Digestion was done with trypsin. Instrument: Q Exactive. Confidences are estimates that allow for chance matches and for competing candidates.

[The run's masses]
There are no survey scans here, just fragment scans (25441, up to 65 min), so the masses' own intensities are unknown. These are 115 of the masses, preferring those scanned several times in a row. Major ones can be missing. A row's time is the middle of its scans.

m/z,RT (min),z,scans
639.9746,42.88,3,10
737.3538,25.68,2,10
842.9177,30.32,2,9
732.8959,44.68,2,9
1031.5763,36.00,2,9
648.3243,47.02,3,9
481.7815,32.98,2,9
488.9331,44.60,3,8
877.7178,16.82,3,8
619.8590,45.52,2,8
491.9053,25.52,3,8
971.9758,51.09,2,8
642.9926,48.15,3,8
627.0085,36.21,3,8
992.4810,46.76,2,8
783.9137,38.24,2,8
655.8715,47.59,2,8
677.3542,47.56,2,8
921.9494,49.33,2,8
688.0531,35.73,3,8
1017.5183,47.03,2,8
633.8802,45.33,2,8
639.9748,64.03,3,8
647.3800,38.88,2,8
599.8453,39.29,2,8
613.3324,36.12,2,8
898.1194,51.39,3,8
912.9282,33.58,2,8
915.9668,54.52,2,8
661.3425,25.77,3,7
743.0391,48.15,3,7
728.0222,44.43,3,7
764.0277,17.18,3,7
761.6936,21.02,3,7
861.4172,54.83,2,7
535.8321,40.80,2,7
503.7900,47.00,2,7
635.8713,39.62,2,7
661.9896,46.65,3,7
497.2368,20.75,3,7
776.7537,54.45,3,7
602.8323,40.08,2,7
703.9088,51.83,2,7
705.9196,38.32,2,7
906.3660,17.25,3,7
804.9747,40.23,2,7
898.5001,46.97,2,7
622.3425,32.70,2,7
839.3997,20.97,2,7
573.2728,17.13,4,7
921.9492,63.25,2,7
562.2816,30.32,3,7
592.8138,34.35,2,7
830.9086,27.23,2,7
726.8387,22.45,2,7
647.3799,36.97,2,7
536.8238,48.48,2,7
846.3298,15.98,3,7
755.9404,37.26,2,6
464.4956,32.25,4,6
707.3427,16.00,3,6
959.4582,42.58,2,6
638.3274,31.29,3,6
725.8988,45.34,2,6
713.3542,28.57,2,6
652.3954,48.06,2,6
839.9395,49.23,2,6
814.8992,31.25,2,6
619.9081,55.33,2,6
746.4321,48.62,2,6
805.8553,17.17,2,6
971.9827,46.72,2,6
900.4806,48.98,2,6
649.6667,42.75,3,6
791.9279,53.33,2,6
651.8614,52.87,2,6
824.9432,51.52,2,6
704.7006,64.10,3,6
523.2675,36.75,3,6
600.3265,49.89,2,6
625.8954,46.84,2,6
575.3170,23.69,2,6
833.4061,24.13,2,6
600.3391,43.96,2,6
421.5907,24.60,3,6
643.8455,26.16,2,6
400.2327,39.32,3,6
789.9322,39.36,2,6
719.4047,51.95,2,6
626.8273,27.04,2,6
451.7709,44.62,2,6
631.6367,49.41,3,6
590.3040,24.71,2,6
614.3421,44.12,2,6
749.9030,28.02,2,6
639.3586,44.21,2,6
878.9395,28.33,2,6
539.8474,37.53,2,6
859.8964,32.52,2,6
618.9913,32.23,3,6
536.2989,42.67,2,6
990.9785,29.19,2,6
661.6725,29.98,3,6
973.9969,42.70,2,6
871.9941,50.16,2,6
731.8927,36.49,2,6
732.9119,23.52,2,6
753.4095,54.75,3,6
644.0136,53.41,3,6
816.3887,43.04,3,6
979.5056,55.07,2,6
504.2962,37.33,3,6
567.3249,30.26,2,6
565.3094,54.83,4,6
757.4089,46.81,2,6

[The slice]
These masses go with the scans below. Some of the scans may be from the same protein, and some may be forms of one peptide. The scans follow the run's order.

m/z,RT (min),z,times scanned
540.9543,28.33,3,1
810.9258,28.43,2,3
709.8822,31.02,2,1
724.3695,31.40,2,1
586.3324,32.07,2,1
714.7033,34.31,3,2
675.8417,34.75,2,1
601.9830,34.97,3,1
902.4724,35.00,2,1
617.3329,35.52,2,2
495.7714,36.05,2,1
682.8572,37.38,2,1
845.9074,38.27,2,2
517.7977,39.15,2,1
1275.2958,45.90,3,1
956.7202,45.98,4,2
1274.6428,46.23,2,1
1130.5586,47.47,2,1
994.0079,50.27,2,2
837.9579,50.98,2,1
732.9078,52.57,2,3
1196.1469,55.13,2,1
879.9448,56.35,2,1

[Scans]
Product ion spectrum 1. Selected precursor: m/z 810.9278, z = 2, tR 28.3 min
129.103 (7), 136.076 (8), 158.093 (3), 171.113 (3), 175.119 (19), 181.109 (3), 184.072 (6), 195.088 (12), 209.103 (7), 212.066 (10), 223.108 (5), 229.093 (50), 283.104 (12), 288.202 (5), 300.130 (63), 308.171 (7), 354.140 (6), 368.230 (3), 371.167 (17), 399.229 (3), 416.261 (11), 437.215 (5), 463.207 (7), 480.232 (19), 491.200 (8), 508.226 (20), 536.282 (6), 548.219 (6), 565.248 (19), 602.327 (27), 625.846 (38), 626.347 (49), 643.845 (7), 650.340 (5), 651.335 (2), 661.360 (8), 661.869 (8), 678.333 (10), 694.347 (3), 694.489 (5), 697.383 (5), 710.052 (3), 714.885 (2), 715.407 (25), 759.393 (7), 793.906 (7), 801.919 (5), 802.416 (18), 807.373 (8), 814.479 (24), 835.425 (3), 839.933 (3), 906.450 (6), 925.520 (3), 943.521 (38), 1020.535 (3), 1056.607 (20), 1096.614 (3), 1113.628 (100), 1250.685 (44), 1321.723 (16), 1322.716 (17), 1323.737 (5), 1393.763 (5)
Rank 1: NNAAHGIEVIGEQLR (confidence 99%)
Fragment annotation: 158.093 = y1-NH3+ | 171.113 = GI internal | 175.119 = y1+ | 181.109 = AH-CO internal | 195.088 = HG internal | 209.103 = AH internal | 212.066 = b2-NH3+ | 229.093 = b2+ | 283.104 = b3-NH3+ | 288.202 = y2+ | 300.130 = b3+ | 308.171 = HGI internal | 354.140 = b4-NH3+ | 371.167 = b4+ | 416.261 = y3+ | 437.215 = HGIE internal | 480.232 = a5+ | 491.200 = b5-NH3+ | 508.226 = b5+ | 548.219 = b6-NH3+ | 565.248 = b6+ | 602.327 = y5+ | 625.846 = y11++ | 626.347 = y11++ iso1 | 650.340 = a7+ | 661.360 = y12++ | 678.333 = b7+ | 715.407 = y6+ | 801.919 = parent-H2O++ | 802.416 = parent-NH3++ | 807.373 = b8+ | 814.479 = y7+ | 906.450 = b9+ | 943.521 = y8+ | 1056.607 = y9+ | 1113.628 = y10+ | 1250.685 = y11+ | 1321.723 = y12+ | 1322.716 = y12+ iso1

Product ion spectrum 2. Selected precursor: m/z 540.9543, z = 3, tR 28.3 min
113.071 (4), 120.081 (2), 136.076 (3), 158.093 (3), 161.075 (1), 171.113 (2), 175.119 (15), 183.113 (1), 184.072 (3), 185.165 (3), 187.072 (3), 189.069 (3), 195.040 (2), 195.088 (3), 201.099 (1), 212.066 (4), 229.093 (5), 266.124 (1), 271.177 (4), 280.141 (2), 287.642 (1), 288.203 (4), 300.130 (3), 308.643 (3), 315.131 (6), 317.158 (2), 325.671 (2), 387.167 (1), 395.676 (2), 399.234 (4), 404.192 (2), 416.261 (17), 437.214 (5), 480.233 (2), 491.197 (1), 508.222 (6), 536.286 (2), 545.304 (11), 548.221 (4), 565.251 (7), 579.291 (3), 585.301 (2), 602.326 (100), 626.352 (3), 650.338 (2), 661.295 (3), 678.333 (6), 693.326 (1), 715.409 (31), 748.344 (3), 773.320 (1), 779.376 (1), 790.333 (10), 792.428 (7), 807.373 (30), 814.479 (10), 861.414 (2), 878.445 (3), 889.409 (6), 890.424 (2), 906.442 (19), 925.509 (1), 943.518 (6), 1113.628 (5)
Same neutral mass as scan 1, at another charge and at about the same time. Shared peaks include scan 1's y1+, y2+, y3+, y5+, y6+, y7+, y8+ and y10+.
Rank 1: NNAAHGIEVIGEQLR (confidence 99%)
Fragment annotation: 158.093 = y1-NH3+ | 171.113 = GI internal | 175.119 = y1+ | 187.072 = GE internal | 195.088 = HG internal | 201.099 = a2+ | 212.066 = b2-NH3+ | 229.093 = b2+ | 266.124 = AHG internal | 271.177 = y2-NH3+ | 280.141 = AAH internal | 288.203 = y2+ | 300.130 = b3+ | 315.131 = GEQ internal | 395.676 = b8-NH3++ | 399.234 = y3-NH3+ | 404.192 = b8++ | 416.261 = y3+ | 437.214 = HGIE internal | 480.233 = a5+ | 491.197 = b5-NH3+ | 508.222 = b5+ | 545.304 = y4+ | 548.221 = b6-NH3+ | 565.251 = b6+ | 585.301 = y5-NH3+ | 602.326 = y5+ | 650.338 = a7+ | 678.333 = b7+ | 715.409 = y6+ | 779.376 = a8+ | 807.373 = b8+ | 814.479 = y7+ | 878.445 = a9+ | 889.409 = b9-NH3+ | 906.442 = b9+ | 925.509 = y8-H2O+ | 943.518 = y8+ | 1113.628 = y10+

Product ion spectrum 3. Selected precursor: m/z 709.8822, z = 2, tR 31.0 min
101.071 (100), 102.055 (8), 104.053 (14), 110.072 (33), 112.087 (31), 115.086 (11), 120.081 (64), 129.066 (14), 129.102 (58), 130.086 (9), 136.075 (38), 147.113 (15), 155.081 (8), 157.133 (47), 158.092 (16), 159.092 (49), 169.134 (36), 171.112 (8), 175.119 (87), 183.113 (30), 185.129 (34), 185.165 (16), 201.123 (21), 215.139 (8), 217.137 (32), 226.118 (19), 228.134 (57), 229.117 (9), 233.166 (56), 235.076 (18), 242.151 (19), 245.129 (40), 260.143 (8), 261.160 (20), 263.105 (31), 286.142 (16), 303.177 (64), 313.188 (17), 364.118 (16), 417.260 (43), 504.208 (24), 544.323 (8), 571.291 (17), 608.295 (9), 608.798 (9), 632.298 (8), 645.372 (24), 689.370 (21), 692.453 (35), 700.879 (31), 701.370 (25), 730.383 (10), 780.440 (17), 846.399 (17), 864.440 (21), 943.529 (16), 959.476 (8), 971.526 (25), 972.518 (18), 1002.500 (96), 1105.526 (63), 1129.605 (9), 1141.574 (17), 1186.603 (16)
Rank 1: FIRPSELGAWSR (confidence 90%)
Fragment annotation: 102.055 = immonium E | 112.087 = immonium R-NH3 | 120.081 = immonium F | 158.092 = y1-NH3+ | 159.092 = immonium W | 175.119 = y1+ | 233.166 = a2+ | 242.151 = LGA internal | 261.160 = b2+ | 417.260 = b3+ | 571.291 = y10-NH3++ | 689.370 = y6+ | 700.879 = parent-H2O++ | 701.370 = parent-NH3++ | 730.383 = b6+ | 943.529 = a9+ | 971.526 = b9+ | 1002.500 = y9+ | 1141.574 = y10-NH3+

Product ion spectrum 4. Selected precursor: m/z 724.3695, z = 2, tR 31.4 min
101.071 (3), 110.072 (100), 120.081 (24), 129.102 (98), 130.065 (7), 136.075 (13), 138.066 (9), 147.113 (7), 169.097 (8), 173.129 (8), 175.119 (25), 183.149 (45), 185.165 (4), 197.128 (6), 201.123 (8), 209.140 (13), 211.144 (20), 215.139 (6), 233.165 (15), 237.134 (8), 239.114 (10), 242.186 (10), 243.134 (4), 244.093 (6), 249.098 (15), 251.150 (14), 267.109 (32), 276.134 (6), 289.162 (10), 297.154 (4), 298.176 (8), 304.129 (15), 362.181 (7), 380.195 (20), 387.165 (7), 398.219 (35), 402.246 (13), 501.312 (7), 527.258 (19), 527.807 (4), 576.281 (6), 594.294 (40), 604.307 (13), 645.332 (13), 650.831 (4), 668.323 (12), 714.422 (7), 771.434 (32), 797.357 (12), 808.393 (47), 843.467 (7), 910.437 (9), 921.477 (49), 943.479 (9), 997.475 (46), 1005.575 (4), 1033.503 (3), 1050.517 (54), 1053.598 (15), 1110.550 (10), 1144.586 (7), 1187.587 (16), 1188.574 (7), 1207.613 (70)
Rank 1: FLHEIYNEIGGR (confidence 99%)
Fragment annotation: 110.072 = immonium H | 120.081 = immonium F | 136.075 = immonium Y | 175.119 = y1+ | 215.139 = EI-CO internal | 233.165 = a2+ | 239.114 = HE-CO internal | 243.134 = EI internal | 244.093 = NE internal | 249.098 = HE-H2O internal | 251.150 = LH internal | 267.109 = HE internal | 289.162 = y3+ | 362.181 = LHE-H2O internal | 380.195 = LHE internal | 398.219 = b3+ | 402.246 = y4+ | 527.258 = b4+ | 594.294 = y10++ | 645.332 = y6+ | 650.831 = y11++ | 808.393 = y7+ | 921.477 = y8+ | 1033.503 = y9-NH3+ | 1050.517 = y9+ | 1187.587 = y10+

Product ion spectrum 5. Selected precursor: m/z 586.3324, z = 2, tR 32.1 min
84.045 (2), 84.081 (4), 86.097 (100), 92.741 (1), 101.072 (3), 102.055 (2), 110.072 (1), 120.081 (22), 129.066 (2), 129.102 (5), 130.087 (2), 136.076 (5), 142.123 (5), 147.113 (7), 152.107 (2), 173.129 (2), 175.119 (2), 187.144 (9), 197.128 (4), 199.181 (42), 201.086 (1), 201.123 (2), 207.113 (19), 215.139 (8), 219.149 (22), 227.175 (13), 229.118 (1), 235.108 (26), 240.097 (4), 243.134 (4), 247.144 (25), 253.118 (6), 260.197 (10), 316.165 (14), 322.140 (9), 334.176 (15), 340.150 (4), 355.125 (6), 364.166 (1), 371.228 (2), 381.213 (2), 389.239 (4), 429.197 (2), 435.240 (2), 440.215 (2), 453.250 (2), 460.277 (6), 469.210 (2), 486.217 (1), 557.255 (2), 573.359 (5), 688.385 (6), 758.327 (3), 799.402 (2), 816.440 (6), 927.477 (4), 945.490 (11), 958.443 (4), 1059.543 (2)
Rank 1: ILEQDLAELK (confidence 99%)
Fragment annotation: 84.045 = immonium E-H2O | 84.081 = immonium K-NH3 | 86.097 = immonium L/I | 101.072 = immonium Q | 102.055 = immonium E | 129.102 = y1-H2O+ | 130.087 = y1-NH3+ | 147.113 = y1+ | 199.181 = a2+ | 201.086 = AE internal | 201.123 = DL-CO internal | 215.139 = LE-CO internal | 227.175 = b2+ | 229.118 = DL internal | 243.134 = LE internal | 260.197 = y2+ | 371.228 = y3-H2O+ | 389.239 = y3+ | 429.197 = DLAE internal | 460.277 = y4+ | 486.217 = LEQD internal | 573.359 = y5+ | 688.385 = y6+ | 816.440 = y7+ | 927.477 = y8-H2O+ | 945.490 = y8+

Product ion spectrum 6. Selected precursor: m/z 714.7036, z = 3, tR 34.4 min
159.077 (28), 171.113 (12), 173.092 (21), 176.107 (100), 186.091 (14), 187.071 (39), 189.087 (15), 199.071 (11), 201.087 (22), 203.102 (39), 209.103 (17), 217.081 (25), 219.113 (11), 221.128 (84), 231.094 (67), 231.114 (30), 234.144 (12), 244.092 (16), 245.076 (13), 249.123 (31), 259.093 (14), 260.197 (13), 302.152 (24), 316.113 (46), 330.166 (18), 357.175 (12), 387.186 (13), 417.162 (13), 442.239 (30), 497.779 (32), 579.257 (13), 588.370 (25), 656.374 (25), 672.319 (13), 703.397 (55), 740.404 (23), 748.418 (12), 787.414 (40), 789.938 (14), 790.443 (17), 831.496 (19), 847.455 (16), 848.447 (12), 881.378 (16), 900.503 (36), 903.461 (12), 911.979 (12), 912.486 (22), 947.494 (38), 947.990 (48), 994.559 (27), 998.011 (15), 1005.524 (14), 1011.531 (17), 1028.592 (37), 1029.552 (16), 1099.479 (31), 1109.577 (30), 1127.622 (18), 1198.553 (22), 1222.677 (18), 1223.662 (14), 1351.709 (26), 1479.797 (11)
Rank 1: FTAEDVKEIDYKDLNTLK (confidence 99%)
Fragment annotation: 221.128 = a2+ | 231.114 = b2-H2O+ | 249.123 = b2+ | 260.197 = y2+ | 302.152 = b3-H2O+ | 316.113 = AED internal | 417.162 = TAED internal | 497.779 = y8++ | 588.370 = y5+ | 703.397 = y6+ | 740.404 = y12++ | 789.938 = y13++ | 790.443 = y13++ iso1 | 831.496 = y7+ | 847.455 = y14++ | 903.461 = y15-NH3++ | 911.979 = y15++ | 912.486 = y15++ iso1 | 947.494 = y16++ | 947.990 = y16++ iso1 | 994.559 = y8+ | 998.011 = y17++ | 1109.577 = y9+ | 1222.677 = y10+ | 1351.709 = y11+ | 1479.797 = y12+
Likely co-fragmented peptide: GESEEELDQVQLMTLHASK (3+), giving 187.071 = b2+ | 234.144 = y2+ | 442.239 = y4+ | 656.374 = y6+ | 787.414 = y7+ | 1127.622 = y10+

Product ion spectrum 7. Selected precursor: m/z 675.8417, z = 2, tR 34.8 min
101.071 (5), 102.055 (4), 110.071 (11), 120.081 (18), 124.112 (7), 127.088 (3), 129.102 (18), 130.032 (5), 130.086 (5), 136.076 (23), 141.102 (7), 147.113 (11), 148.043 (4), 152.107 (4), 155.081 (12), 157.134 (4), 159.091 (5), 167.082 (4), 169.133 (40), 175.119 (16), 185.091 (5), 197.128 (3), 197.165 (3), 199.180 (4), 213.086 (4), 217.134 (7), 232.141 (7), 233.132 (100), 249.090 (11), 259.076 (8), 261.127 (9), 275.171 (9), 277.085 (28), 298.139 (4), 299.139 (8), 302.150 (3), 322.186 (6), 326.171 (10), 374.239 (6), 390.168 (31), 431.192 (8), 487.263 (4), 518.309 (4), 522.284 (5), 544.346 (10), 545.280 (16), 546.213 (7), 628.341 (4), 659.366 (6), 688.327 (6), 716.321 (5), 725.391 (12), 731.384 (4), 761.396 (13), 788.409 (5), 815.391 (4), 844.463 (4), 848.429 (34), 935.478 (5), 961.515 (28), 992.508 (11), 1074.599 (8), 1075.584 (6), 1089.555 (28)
Rank 1: M[Oxidation]ELLSGGEMLVR (confidence 95%)
Fragment annotation: 102.055 = immonium E | 175.119 = y1+ | 213.086 = b2-CH4SO+ | 249.090 = a2+ | 259.076 = b2-H2O+ | 277.085 = b2+ | 326.171 = b3-CH4SO+ | 390.168 = b3+ | 518.309 = y4+ | 761.396 = y7+ | 848.429 = y8+ | 961.515 = y9+ | 1074.599 = y10+
Likely co-fragmented peptide: GFTRPTAIQAAAIPPALDGR (3+), giving 232.141 = y2+ | 628.341 = y6+ | 725.391 = y7+ | 731.384 = b7+ | 844.463 = b8+

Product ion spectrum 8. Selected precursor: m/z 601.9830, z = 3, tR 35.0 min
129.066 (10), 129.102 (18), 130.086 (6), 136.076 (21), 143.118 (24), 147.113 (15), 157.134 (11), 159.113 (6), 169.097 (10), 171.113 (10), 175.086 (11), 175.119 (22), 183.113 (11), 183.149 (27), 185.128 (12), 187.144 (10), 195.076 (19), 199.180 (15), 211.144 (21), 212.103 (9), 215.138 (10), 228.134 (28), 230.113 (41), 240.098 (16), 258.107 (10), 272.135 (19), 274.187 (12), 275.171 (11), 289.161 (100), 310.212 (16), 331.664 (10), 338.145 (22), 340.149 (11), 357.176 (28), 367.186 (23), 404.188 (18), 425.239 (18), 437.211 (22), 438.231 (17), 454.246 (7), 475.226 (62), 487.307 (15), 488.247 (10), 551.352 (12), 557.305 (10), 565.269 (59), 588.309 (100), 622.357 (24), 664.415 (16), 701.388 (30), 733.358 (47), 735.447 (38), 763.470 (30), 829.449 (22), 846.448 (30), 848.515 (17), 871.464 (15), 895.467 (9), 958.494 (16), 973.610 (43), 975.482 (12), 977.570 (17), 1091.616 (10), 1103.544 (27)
Rank 1: AEHVQPAIEQILADNR (confidence 99%)
Fragment annotation: 157.134 = AI-CO internal | 169.097 = PA internal | 175.119 = y1+ | 185.128 = AI internal | 228.134 = VQ internal | 230.113 = EQ-CO internal | 240.098 = EQ-H2O internal | 258.107 = EQ internal | 272.135 = y2-NH3+ | 289.161 = y2+ | 331.664 = b6++ | 338.145 = b3+ | 367.186 = b7++ | 404.188 = y3+ | 437.211 = b4+ | 475.226 = y4+ | 488.247 = b9++ | 565.269 = b5+ | 588.309 = y5+ | 701.388 = y6+ | 733.358 = b7+ | 829.449 = y7+ | 846.448 = b8+ | 958.494 = y8+ | 975.482 = b9+ | 1103.544 = b10+

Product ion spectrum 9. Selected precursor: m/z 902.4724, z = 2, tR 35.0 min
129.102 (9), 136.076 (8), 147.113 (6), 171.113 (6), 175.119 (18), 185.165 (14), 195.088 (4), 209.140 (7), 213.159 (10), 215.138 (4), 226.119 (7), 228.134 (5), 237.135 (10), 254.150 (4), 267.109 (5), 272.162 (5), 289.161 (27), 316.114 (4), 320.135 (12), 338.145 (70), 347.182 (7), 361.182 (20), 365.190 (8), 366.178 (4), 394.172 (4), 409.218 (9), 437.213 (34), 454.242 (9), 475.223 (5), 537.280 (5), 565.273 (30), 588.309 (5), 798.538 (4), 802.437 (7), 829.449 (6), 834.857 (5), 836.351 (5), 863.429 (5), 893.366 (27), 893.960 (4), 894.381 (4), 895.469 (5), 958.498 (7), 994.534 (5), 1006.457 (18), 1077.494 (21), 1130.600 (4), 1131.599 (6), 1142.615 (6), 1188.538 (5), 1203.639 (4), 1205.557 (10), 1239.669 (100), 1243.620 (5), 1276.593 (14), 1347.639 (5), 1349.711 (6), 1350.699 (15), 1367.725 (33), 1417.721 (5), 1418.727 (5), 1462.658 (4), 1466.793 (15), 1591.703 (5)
Same neutral mass as scan 8, in a different charge state and at about the same time. Recurring here: that scan's b4+, b5+, y1+, y2+, y4+, y5+, y7+ and y8+.
Rank 1: AEHVQPAIEQILADNR (confidence 99%)
Fragment annotation: 175.119 = y1+ | 209.140 = HV-CO internal | 226.119 = QP internal | 228.134 = VQ internal | 237.135 = HV internal | 267.109 = EH internal | 289.161 = y2+ | 320.135 = b3-H2O+ | 338.145 = b3+ | 365.190 = HVQ internal | 366.178 = EHV internal | 409.218 = a4+ | 437.213 = b4+ | 475.223 = y4+ | 537.280 = a5+ | 565.273 = b5+ | 588.309 = y5+ | 802.437 = y14++ | 829.449 = y7+ | 893.960 = parent-NH3++ | 958.498 = y8+ | 1142.615 = y10+ | 1239.669 = y11+ | 1349.711 = y12-H2O+ | 1350.699 = y12-NH3+ | 1367.725 = y12+ | 1466.793 = y13+
Likely co-fragmented peptide: IVEDAAQALGSSWDGER (2+), giving 213.159 = b2+ | 361.182 = y3+ | 836.351 = y7+ | 1006.457 = y9+ | 1077.494 = y10+ | 1205.557 = y11+ | 1276.593 = y12+ | 1462.658 = y14+ | 1591.703 = y15+

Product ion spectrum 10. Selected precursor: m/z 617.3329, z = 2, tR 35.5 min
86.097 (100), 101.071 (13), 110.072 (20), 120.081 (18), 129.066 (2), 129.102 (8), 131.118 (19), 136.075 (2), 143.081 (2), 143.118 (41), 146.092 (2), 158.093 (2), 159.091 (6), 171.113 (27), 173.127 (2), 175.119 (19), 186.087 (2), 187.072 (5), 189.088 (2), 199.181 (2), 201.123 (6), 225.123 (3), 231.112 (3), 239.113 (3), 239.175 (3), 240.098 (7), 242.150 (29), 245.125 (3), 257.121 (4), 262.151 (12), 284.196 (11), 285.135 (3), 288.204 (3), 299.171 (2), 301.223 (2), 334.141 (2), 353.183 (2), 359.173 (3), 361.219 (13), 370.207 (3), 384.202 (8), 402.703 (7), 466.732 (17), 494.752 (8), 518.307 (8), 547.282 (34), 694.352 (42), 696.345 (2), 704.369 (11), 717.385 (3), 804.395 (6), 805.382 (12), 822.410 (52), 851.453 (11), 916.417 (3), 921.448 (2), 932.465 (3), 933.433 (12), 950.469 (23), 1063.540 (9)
Rank 1: GILQQFGEVSR (confidence 99%)
Fragment annotation: 86.097 = immonium L/I | 101.071 = immonium Q | 120.081 = immonium F | 143.118 = a2+ | 158.093 = y1-NH3+ | 171.113 = b2+ | 175.119 = y1+ | 187.072 = GE internal | 242.150 = LQ internal | 245.125 = y2-NH3+ | 262.151 = y2+ | 284.196 = b3+ | 334.141 = FGE internal | 361.219 = y3+ | 370.207 = LQQ internal | 402.703 = y7-H2O++ | 466.732 = y8-H2O++ | 547.282 = y5+ | 694.352 = y6+ | 804.395 = y7-H2O+ | 805.382 = y7-NH3+ | 822.410 = y7+ | 932.465 = y8-H2O+ | 933.433 = y8-NH3+ | 950.469 = y8+

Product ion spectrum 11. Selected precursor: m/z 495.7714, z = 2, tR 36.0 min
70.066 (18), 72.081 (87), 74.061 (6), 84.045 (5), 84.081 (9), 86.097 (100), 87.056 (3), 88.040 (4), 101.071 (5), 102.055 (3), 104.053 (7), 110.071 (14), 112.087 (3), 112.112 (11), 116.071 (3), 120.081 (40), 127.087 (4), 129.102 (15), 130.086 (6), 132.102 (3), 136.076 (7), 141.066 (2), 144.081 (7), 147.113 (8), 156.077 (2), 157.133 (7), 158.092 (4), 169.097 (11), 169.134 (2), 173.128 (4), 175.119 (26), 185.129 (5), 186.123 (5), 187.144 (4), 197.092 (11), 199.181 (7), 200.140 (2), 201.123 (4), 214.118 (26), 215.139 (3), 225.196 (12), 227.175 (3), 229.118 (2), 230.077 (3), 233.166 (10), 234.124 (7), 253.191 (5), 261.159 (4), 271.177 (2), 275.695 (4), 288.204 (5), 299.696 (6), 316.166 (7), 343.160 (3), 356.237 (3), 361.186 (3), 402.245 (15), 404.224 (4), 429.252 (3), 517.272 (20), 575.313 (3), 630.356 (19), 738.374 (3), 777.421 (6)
Rank 1: VNFLDNLR (confidence 99%)
Fragment annotation: 72.081 = immonium V | 86.097 = immonium L/I | 87.056 = immonium N | 88.040 = immonium D | 112.087 = immonium R-NH3 | 120.081 = immonium F | 158.092 = y1-NH3+ | 175.119 = y1+ | 186.123 = a2+ | 197.092 = b2-NH3+ | 201.123 = LD-CO internal | 214.118 = b2+ | 229.118 = LD internal | 230.077 = DN internal | 233.166 = FL-CO internal | 261.159 = FL internal | 271.177 = y2-NH3+ | 288.204 = y2+ | 343.160 = LDN internal | 361.186 = b3+ | 402.245 = y3+ | 517.272 = y4+ | 630.356 = y5+ | 777.421 = y6+

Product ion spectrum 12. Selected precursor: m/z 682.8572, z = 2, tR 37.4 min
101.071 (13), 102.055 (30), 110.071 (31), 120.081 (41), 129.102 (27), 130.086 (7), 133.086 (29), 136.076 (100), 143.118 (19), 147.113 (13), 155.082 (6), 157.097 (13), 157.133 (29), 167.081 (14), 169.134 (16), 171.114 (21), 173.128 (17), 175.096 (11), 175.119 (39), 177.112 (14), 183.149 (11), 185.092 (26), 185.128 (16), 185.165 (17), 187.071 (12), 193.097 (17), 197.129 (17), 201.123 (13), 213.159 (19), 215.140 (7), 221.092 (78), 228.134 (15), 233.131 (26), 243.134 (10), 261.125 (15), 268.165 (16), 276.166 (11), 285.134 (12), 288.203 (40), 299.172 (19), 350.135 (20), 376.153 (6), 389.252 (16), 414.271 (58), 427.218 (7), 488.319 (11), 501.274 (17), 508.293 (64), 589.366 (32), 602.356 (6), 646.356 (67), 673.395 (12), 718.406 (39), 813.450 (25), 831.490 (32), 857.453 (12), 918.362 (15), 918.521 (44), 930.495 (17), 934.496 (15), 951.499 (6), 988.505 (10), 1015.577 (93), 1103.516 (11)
Rank 1: YGEPSIE[Methyl]SVLTR (confidence 35%)
Fragment annotation: 102.055 = immonium E | 136.076 = immonium Y | 175.119 = y1+ | 193.097 = a2+ | 221.092 = b2+ | 276.166 = y2+ | 350.135 = b3+ | 389.252 = y3+ | 427.218 = EPSI internal | 488.319 = y4+ | 508.293 = y9++ | 718.406 = y6+ | 831.490 = y7+ | 918.521 = y8+ | 1015.577 = y9+

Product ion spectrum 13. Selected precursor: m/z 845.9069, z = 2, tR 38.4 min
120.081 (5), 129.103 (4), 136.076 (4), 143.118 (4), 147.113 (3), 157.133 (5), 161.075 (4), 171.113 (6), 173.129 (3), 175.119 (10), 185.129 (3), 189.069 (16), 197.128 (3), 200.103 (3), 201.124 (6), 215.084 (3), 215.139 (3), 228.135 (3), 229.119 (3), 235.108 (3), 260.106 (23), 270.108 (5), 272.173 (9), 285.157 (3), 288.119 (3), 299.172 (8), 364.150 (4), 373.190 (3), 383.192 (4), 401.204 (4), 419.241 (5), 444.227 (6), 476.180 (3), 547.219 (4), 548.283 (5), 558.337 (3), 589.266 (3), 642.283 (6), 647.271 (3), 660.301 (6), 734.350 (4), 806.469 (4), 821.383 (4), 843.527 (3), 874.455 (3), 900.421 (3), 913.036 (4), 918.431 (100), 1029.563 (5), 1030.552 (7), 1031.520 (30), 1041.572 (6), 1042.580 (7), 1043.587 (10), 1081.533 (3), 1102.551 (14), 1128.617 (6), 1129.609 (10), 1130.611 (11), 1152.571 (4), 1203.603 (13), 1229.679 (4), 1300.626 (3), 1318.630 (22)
Rank 1: GMAIDTALPSGEEFPR (confidence 99%)
Fragment annotation: 120.081 = immonium F | 157.133 = AI-CO internal | 161.075 = a2+ | 175.119 = y1+ | 185.129 = AI internal | 189.069 = b2+ | 201.124 = ID-CO internal | 229.119 = ID internal | 260.106 = b3+ | 270.108 = DTA-H2O internal | 272.173 = y2+ | 288.119 = DTA internal | 373.190 = b4+ | 401.204 = AIDT internal | 419.241 = y3+ | 548.283 = y4+ | 589.266 = b6+ | 647.271 = PSGEEF internal | 660.301 = b7+ | 734.350 = y6+ | 821.383 = y7+ | 900.421 = y8-H2O+ | 918.431 = y8+ | 1031.520 = y9+ | 1102.551 = y10+ | 1203.603 = y11+ | 1300.626 = y12-H2O+ | 1318.630 = y12+

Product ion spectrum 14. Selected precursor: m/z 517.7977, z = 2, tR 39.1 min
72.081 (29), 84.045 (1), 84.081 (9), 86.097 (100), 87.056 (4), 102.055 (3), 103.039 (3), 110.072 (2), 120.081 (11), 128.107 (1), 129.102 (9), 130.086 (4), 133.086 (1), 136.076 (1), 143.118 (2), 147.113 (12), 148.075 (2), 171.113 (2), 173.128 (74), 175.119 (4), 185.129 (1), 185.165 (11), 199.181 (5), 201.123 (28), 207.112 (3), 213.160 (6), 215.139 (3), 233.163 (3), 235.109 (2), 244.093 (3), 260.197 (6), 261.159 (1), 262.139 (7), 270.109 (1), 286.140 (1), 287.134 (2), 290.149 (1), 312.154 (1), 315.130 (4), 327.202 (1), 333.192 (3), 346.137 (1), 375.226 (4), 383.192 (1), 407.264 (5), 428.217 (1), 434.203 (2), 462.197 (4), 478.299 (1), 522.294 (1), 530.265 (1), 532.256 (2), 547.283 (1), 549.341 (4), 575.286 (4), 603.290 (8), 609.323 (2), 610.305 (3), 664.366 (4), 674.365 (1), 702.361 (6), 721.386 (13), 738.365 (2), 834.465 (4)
Rank 1: SLIGDAAFLK (confidence 99%)
Fragment annotation: 84.081 = immonium K-NH3 | 86.097 = immonium L/I | 120.081 = immonium F | 129.102 = y1-H2O+ | 130.086 = y1-NH3+ | 143.118 = IG-CO internal | 147.113 = y1+ | 171.113 = IG internal | 173.128 = a2+ | 201.123 = b2+ | 233.163 = FL-CO internal | 244.093 = GDA internal | 260.197 = y2+ | 261.159 = FL internal | 286.140 = IGD internal | 290.149 = AAF internal | 315.130 = GDAA internal | 407.264 = y3+ | 478.299 = y4+ | 549.341 = y5+ | 664.366 = y6+ | 721.386 = y7+ | 834.465 = y8+

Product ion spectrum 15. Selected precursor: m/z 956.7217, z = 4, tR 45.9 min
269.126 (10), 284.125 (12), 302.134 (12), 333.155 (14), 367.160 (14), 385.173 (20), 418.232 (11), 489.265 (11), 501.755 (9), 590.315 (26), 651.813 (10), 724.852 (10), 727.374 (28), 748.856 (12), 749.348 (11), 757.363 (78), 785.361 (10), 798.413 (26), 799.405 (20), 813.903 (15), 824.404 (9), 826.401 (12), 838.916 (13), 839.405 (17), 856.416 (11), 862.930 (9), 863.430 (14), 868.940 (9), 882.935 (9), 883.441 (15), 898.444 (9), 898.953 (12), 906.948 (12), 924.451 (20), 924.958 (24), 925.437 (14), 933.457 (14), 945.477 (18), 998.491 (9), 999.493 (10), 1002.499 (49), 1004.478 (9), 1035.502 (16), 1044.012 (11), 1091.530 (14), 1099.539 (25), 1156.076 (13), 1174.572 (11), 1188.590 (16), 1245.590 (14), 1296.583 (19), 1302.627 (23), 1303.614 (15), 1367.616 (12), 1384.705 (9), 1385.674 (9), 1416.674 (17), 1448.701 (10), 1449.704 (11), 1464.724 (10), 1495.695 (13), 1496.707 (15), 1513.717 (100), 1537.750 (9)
Rank 1: no reliable match

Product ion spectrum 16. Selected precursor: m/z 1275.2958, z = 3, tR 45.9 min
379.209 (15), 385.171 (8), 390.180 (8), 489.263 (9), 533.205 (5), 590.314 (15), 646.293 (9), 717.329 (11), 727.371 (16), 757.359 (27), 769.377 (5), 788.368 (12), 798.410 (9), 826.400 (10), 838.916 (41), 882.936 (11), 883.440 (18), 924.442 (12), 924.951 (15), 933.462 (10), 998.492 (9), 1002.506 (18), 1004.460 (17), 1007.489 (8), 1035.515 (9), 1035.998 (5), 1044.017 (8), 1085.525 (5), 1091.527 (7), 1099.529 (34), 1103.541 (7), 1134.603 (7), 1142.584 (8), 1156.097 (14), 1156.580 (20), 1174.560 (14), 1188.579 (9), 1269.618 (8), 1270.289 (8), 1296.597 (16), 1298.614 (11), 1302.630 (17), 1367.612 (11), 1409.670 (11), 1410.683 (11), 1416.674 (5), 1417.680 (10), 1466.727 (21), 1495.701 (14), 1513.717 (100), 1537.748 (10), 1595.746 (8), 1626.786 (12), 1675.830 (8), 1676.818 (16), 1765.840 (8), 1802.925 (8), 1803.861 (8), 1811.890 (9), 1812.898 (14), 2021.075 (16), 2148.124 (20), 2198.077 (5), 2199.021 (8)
Rank 1: AETTASGYIQHHLQNLTFGQLPNGGWGFAHSAAE[Methyl]AK (confidence 80%)
Fragment annotation: 379.209 = IQH internal | 385.171 = b4-H2O+ | 590.314 = y6+ | 727.371 = y7+ | 757.359 = y15++ | 769.377 = b14++ | 798.410 = y8+ | 826.400 = b15++ | 882.936 = b16++ | 883.440 = b16++ iso1 | 924.442 = b17-H2O++ | 924.951 = b17-NH3++ | 933.462 = b17++ | 998.492 = b18-NH3++ | 1002.506 = y10+ | 1004.460 = b10-H2O+ | 1035.515 = b19++ | 1099.529 = b20++ | 1156.097 = b21++ | 1188.579 = y11+ | 1269.618 = parent-NH3+++ | 1296.597 = b12+ | 1302.630 = y13+ | 1409.670 = b13+ | 1410.683 = b13+ iso1 | 1416.674 = y14+ | 1495.701 = y15-H2O+ | 1513.717 = y15+ | 1537.748 = b14+ | 1626.786 = y16+ | 1675.830 = y31++ | 1803.861 = b34++ | 1811.890 = y18+ | 1812.898 = y18+ iso1 | 2198.077 = b20+

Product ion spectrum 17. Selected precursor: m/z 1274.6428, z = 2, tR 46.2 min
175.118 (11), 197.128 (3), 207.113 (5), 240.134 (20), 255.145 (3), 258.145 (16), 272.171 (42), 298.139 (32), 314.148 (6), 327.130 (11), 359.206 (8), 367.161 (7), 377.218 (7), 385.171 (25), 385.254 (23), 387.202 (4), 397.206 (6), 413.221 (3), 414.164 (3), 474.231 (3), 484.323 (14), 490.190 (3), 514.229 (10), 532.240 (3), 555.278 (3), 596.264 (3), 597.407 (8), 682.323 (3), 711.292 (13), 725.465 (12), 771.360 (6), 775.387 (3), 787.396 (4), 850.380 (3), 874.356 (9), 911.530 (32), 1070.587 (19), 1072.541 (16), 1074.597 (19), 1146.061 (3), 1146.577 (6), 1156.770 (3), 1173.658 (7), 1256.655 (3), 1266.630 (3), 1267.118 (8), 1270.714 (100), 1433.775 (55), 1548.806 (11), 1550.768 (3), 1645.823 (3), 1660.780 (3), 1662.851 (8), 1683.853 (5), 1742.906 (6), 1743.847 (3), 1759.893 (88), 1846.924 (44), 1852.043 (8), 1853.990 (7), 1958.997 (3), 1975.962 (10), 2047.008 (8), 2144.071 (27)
Rank 1: VASFPAESPNDYPVYGEQIVLPR (confidence 99%)
Fragment annotation: 175.118 = y1+ | 197.128 = PV internal | 240.134 = b3-H2O+ | 255.145 = y2-NH3+ | 258.145 = b3+ | 272.171 = y2+ | 298.139 = PAE internal | 327.130 = PND internal | 385.171 = PAES internal | 385.254 = y3+ | 387.202 = b4-H2O+ | 414.164 = SPND internal | 484.323 = y4+ | 490.190 = PNDY internal | 596.264 = PAESPN internal | 597.407 = y5+ | 725.465 = y6+ | 771.360 = b8-H2O+ | 911.530 = y8+ | 1072.541 = y19++ | 1074.597 = y9+ | 1146.061 = y20++ | 1173.658 = y10+ | 1270.714 = y11+ | 1433.775 = y12+ | 1548.806 = y13+ | 1645.823 = y14-NH3+ | 1662.851 = y14+ | 1759.893 = y15+ | 1846.924 = y16+ | 1975.962 = y17+ | 2047.008 = y18+ | 2144.071 = y19+

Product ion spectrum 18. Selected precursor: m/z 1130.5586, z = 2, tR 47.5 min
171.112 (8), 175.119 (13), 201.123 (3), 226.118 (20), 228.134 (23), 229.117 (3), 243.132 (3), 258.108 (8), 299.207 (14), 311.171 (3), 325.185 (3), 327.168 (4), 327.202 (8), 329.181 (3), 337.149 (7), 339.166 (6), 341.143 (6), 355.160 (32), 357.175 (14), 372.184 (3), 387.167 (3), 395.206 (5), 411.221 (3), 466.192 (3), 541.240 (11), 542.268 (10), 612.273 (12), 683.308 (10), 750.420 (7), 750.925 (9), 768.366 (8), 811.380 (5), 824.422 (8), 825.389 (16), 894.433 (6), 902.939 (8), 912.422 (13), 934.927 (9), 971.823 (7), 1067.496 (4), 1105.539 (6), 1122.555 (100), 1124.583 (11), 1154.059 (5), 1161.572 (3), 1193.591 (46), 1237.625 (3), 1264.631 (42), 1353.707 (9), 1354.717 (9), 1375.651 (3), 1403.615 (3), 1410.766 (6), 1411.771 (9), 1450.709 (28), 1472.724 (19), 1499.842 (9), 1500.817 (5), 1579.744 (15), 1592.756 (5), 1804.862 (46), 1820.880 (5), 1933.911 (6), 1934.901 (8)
Rank 1: VAGVEPQEWAAPLSGPEFGYR (confidence 99%)
Fragment annotation: 171.112 = b2+ | 175.119 = y1+ | 201.123 = LS internal | 226.118 = PQ internal | 228.134 = b3+ | 229.117 = VE internal | 258.108 = QE internal | 299.207 = a4+ | 327.202 = b4+ | 337.149 = EPQ-H2O internal | 355.160 = EPQ internal | 357.175 = AGVE internal | 387.167 = EWA internal | 395.206 = y3+ | 541.240 = PQEW internal | 542.268 = y4+ | 612.273 = PQEWA internal | 768.366 = y6+ | 825.389 = y7+ | 902.939 = y16++ | 912.422 = y8+ | 1105.539 = y10-NH3+ | 1122.555 = y10+ | 1193.591 = y11+ | 1264.631 = y12+ | 1450.709 = y13+ | 1579.744 = y14+ | 1804.862 = y16+ | 1933.911 = y17+ | 1934.901 = y17+ iso1

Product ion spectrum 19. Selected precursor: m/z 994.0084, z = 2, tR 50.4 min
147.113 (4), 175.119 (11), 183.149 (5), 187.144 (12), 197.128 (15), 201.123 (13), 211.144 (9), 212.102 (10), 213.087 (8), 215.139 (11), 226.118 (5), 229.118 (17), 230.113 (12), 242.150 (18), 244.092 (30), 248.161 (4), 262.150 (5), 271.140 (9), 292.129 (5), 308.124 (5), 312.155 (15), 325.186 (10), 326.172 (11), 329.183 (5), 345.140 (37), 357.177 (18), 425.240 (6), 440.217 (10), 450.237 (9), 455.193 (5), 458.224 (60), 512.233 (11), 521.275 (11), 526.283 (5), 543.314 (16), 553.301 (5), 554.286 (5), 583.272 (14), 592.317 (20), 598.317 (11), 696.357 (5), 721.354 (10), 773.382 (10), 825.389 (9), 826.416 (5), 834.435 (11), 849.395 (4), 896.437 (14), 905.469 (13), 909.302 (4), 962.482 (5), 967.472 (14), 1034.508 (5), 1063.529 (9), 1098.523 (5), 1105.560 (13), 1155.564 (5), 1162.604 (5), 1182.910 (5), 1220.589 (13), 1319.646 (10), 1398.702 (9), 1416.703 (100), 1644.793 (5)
Rank 1: LTQDLPVDAEALEAAMATK (confidence 99%)
Fragment annotation: 147.113 = y1+ | 183.149 = LP-CO internal | 187.144 = a2+ | 197.128 = b2-H2O+ | 201.123 = DL-CO internal | 211.144 = LP internal | 212.102 = TQ-H2O internal | 215.139 = b2+ | 229.118 = DL internal | 230.113 = TQ internal | 244.092 = QD internal | 248.161 = y2+ | 312.155 = PVD internal | 325.186 = b3-H2O+ | 326.172 = b3-NH3+ | 345.140 = TQD internal | 357.177 = QDL internal | 425.240 = DLPV internal | 440.217 = b4-H2O+ | 450.237 = y4+ | 458.224 = b4+ | 512.233 = PVDAE internal | 521.275 = y5+ | 553.301 = b5-H2O+ | 554.286 = b5-NH3+ | 583.272 = PVDAEA internal | 592.317 = y6+ | 721.354 = y7+ | 834.435 = y8+ | 905.469 = y9+ | 1034.508 = y10+ | 1105.560 = y11+ | 1220.589 = y12+ | 1319.646 = y13+ | 1398.702 = y14-H2O+ | 1416.703 = y14+ | 1644.793 = y16+

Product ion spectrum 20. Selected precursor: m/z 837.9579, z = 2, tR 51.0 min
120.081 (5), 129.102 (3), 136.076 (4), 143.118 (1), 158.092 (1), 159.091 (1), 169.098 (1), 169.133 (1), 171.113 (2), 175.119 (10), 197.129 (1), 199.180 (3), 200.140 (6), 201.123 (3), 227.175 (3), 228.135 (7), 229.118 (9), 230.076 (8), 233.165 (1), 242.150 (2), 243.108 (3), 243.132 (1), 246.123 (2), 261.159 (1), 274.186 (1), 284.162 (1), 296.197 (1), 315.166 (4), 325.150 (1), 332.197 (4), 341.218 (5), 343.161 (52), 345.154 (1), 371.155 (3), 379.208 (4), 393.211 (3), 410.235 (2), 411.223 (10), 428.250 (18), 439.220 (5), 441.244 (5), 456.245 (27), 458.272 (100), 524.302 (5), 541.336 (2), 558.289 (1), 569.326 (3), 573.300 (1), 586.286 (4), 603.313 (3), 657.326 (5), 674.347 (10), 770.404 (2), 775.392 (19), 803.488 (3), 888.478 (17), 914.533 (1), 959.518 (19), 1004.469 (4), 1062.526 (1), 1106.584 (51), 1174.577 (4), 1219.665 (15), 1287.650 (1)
Rank 1: IDNLIFAITTDPSVR (confidence 99%)
Fragment annotation: 120.081 = immonium F | 158.092 = y1-NH3+ | 175.119 = y1+ | 199.180 = LI-CO internal | 200.140 = NL-CO internal | 201.123 = a2+ | 227.175 = LI internal | 228.135 = NL internal | 229.118 = b2+ | 230.076 = DN internal | 233.165 = IF-CO internal | 261.159 = IF internal | 274.186 = y2+ | 284.162 = PSV internal | 315.166 = a3+ | 325.150 = b3-H2O+ | 332.197 = IFA internal | 341.218 = NLI internal | 343.161 = b3+ | 428.250 = a4+ | 439.220 = b4-NH3+ | 441.244 = y4-NH3+ | 456.245 = b4+ | 458.272 = y4+ | 541.336 = a5+ | 569.326 = b5+ | 573.300 = y5+ | 657.326 = y6-NH3+ | 674.347 = y6+ | 770.404 = b7-NH3+ | 775.392 = y7+ | 888.478 = y8+ | 959.518 = y9+ | 1106.584 = y10+ | 1219.665 = y11+

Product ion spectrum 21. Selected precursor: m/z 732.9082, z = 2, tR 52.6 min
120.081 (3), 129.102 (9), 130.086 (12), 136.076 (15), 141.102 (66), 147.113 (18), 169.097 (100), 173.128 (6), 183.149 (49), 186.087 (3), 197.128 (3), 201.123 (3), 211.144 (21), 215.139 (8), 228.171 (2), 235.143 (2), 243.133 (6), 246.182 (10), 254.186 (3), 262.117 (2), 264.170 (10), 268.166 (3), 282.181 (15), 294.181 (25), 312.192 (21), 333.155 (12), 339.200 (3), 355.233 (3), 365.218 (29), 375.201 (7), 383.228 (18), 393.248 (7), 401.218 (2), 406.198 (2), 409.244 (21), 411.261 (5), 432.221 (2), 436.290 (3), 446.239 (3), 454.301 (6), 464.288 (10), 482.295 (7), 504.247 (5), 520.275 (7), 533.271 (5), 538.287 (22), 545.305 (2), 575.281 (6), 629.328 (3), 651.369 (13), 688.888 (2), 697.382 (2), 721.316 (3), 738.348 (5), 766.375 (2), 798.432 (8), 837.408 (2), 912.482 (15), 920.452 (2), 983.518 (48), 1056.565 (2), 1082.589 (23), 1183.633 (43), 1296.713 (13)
Rank 1: APITVANFIEYVK (confidence 99%)
Fragment annotation: 120.081 = immonium F | 129.102 = y1-H2O+ | 130.086 = y1-NH3+ | 136.076 = immonium Y | 141.102 = a2+ | 147.113 = y1+ | 169.097 = b2+ | 173.128 = TV-CO internal | 183.149 = PI-CO internal | 186.087 = AN internal | 197.128 = IT-H2O internal | 201.123 = TV internal | 211.144 = PI internal | 215.139 = IT internal | 228.171 = y2-H2O+ | 243.133 = IE internal | 246.182 = y2+ | 254.186 = a3+ | 262.117 = NF internal | 264.170 = b3-H2O+ | 282.181 = b3+ | 294.181 = PIT-H2O internal | 312.192 = PIT internal | 333.155 = ANF internal | 355.233 = a4+ | 365.218 = b4-H2O+ | 375.201 = NFI internal | 383.228 = b4+ | 406.198 = IEY internal | 409.244 = y3+ | 411.261 = PITV internal | 432.221 = VANF internal | 446.239 = ANFI internal | 454.301 = a5+ | 464.288 = b5-H2O+ | 482.295 = b5+ | 504.247 = NFIE internal | 520.275 = y4-H2O+ | 538.287 = y4+ | 651.369 = y5+ | 697.382 = y12++ | 798.432 = y6+ | 912.482 = y7+ | 983.518 = y8+ | 1056.565 = b10+ | 1082.589 = y9+ | 1183.633 = y10+ | 1296.713 = y11+

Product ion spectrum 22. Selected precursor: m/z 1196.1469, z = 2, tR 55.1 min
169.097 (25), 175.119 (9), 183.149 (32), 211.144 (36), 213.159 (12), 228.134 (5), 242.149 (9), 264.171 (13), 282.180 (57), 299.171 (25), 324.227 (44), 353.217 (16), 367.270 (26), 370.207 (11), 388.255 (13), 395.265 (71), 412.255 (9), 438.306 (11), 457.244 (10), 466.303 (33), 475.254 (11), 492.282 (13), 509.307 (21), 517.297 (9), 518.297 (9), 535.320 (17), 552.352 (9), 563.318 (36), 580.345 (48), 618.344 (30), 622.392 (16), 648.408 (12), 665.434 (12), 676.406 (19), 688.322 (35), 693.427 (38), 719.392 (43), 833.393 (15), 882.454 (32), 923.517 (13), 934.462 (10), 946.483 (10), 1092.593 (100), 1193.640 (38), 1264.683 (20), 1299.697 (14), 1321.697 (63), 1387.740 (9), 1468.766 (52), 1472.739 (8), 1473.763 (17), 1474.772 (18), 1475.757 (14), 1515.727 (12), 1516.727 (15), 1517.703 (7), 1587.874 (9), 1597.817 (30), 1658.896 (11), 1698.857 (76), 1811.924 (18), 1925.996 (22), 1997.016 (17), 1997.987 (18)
Rank 1: APILANITEFGATPLYTTEQLK (confidence 99%)
Fragment annotation: 169.097 = b2+ | 183.149 = PI-CO internal | 211.144 = PI internal | 228.134 = NI internal | 242.149 = QL internal | 264.171 = b3-H2O+ | 282.180 = b3+ | 299.171 = LAN internal | 324.227 = PIL internal | 367.270 = a4+ | 388.255 = y3+ | 395.265 = b4+ | 412.255 = ILAN internal | 438.306 = a5+ | 466.303 = b5+ | 475.254 = TPLY internal | 509.307 = PILAN internal | 517.297 = y4+ | 552.352 = a6+ | 563.318 = b6-NH3+ | 580.345 = b6+ | 618.344 = y5+ | 622.392 = PILANI internal | 665.434 = a7+ | 676.406 = b7-NH3+ | 693.427 = b7+ | 719.392 = y6+ | 882.454 = y7+ | 923.517 = b9+ | 1092.593 = y9+ | 1193.640 = y10+ | 1264.683 = y11+ | 1299.697 = b13+ | 1321.697 = y12+ | 1468.766 = y13+ | 1597.817 = y14+ | 1698.857 = y15+ | 1811.924 = y16+ | 1925.996 = y17+ | 1997.016 = y18+

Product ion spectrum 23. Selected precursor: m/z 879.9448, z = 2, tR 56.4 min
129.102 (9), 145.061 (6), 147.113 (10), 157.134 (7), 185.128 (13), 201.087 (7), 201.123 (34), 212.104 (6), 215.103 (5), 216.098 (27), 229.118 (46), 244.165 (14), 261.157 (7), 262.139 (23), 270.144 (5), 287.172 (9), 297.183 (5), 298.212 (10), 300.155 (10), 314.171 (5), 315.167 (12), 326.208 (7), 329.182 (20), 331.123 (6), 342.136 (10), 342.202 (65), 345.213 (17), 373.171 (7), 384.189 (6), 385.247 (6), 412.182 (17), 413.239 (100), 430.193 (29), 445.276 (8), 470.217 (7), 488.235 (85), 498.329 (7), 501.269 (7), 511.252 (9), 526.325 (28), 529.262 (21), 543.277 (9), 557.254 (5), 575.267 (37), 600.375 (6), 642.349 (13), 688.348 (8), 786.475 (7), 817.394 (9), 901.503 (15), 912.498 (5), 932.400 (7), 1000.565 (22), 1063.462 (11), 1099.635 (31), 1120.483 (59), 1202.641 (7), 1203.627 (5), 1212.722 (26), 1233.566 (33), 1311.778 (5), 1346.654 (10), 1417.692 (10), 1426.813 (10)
Rank 1: no confident match

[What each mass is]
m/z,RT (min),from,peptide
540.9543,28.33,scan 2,NNAAHGIEVIGEQLR
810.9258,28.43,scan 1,NNAAHGIEVIGEQLR
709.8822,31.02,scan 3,FIRPSELGAWSR
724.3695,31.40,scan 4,FLHEIYNEIGGR
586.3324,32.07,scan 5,ILEQDLAELK
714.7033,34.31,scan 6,FTAEDVKEIDYKDLNTLK
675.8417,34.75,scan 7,M[Oxidation]ELLSGGEMLVR
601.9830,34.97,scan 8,AEHVQPAIEQILADNR
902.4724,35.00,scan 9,AEHVQPAIEQILADNR
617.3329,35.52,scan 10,GILQQFGEVSR
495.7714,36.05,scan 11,VNFLDNLR
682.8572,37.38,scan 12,YGEPSIE[Methyl]SVLTR (only a guess)
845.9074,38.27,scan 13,GMAIDTALPSGEEFPR
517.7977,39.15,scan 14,SLIGDAAFLK
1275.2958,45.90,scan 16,AETTASGYIQHHLQNLTFGQLPNGGWGFAHSAAE[Methyl]AK (uncertain)
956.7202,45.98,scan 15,unassigned
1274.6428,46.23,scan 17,VASFPAESPNDYPVYGEQIVLPR
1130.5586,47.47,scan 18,VAGVEPQEWAAPLSGPEFGYR
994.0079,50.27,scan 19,LTQDLPVDAEALEAAMATK
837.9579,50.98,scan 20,IDNLIFAITTDPSVR
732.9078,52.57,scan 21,APITVANFIEYVK
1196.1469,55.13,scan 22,APILANITEFGATPLYTTEQLK
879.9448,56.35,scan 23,unassigned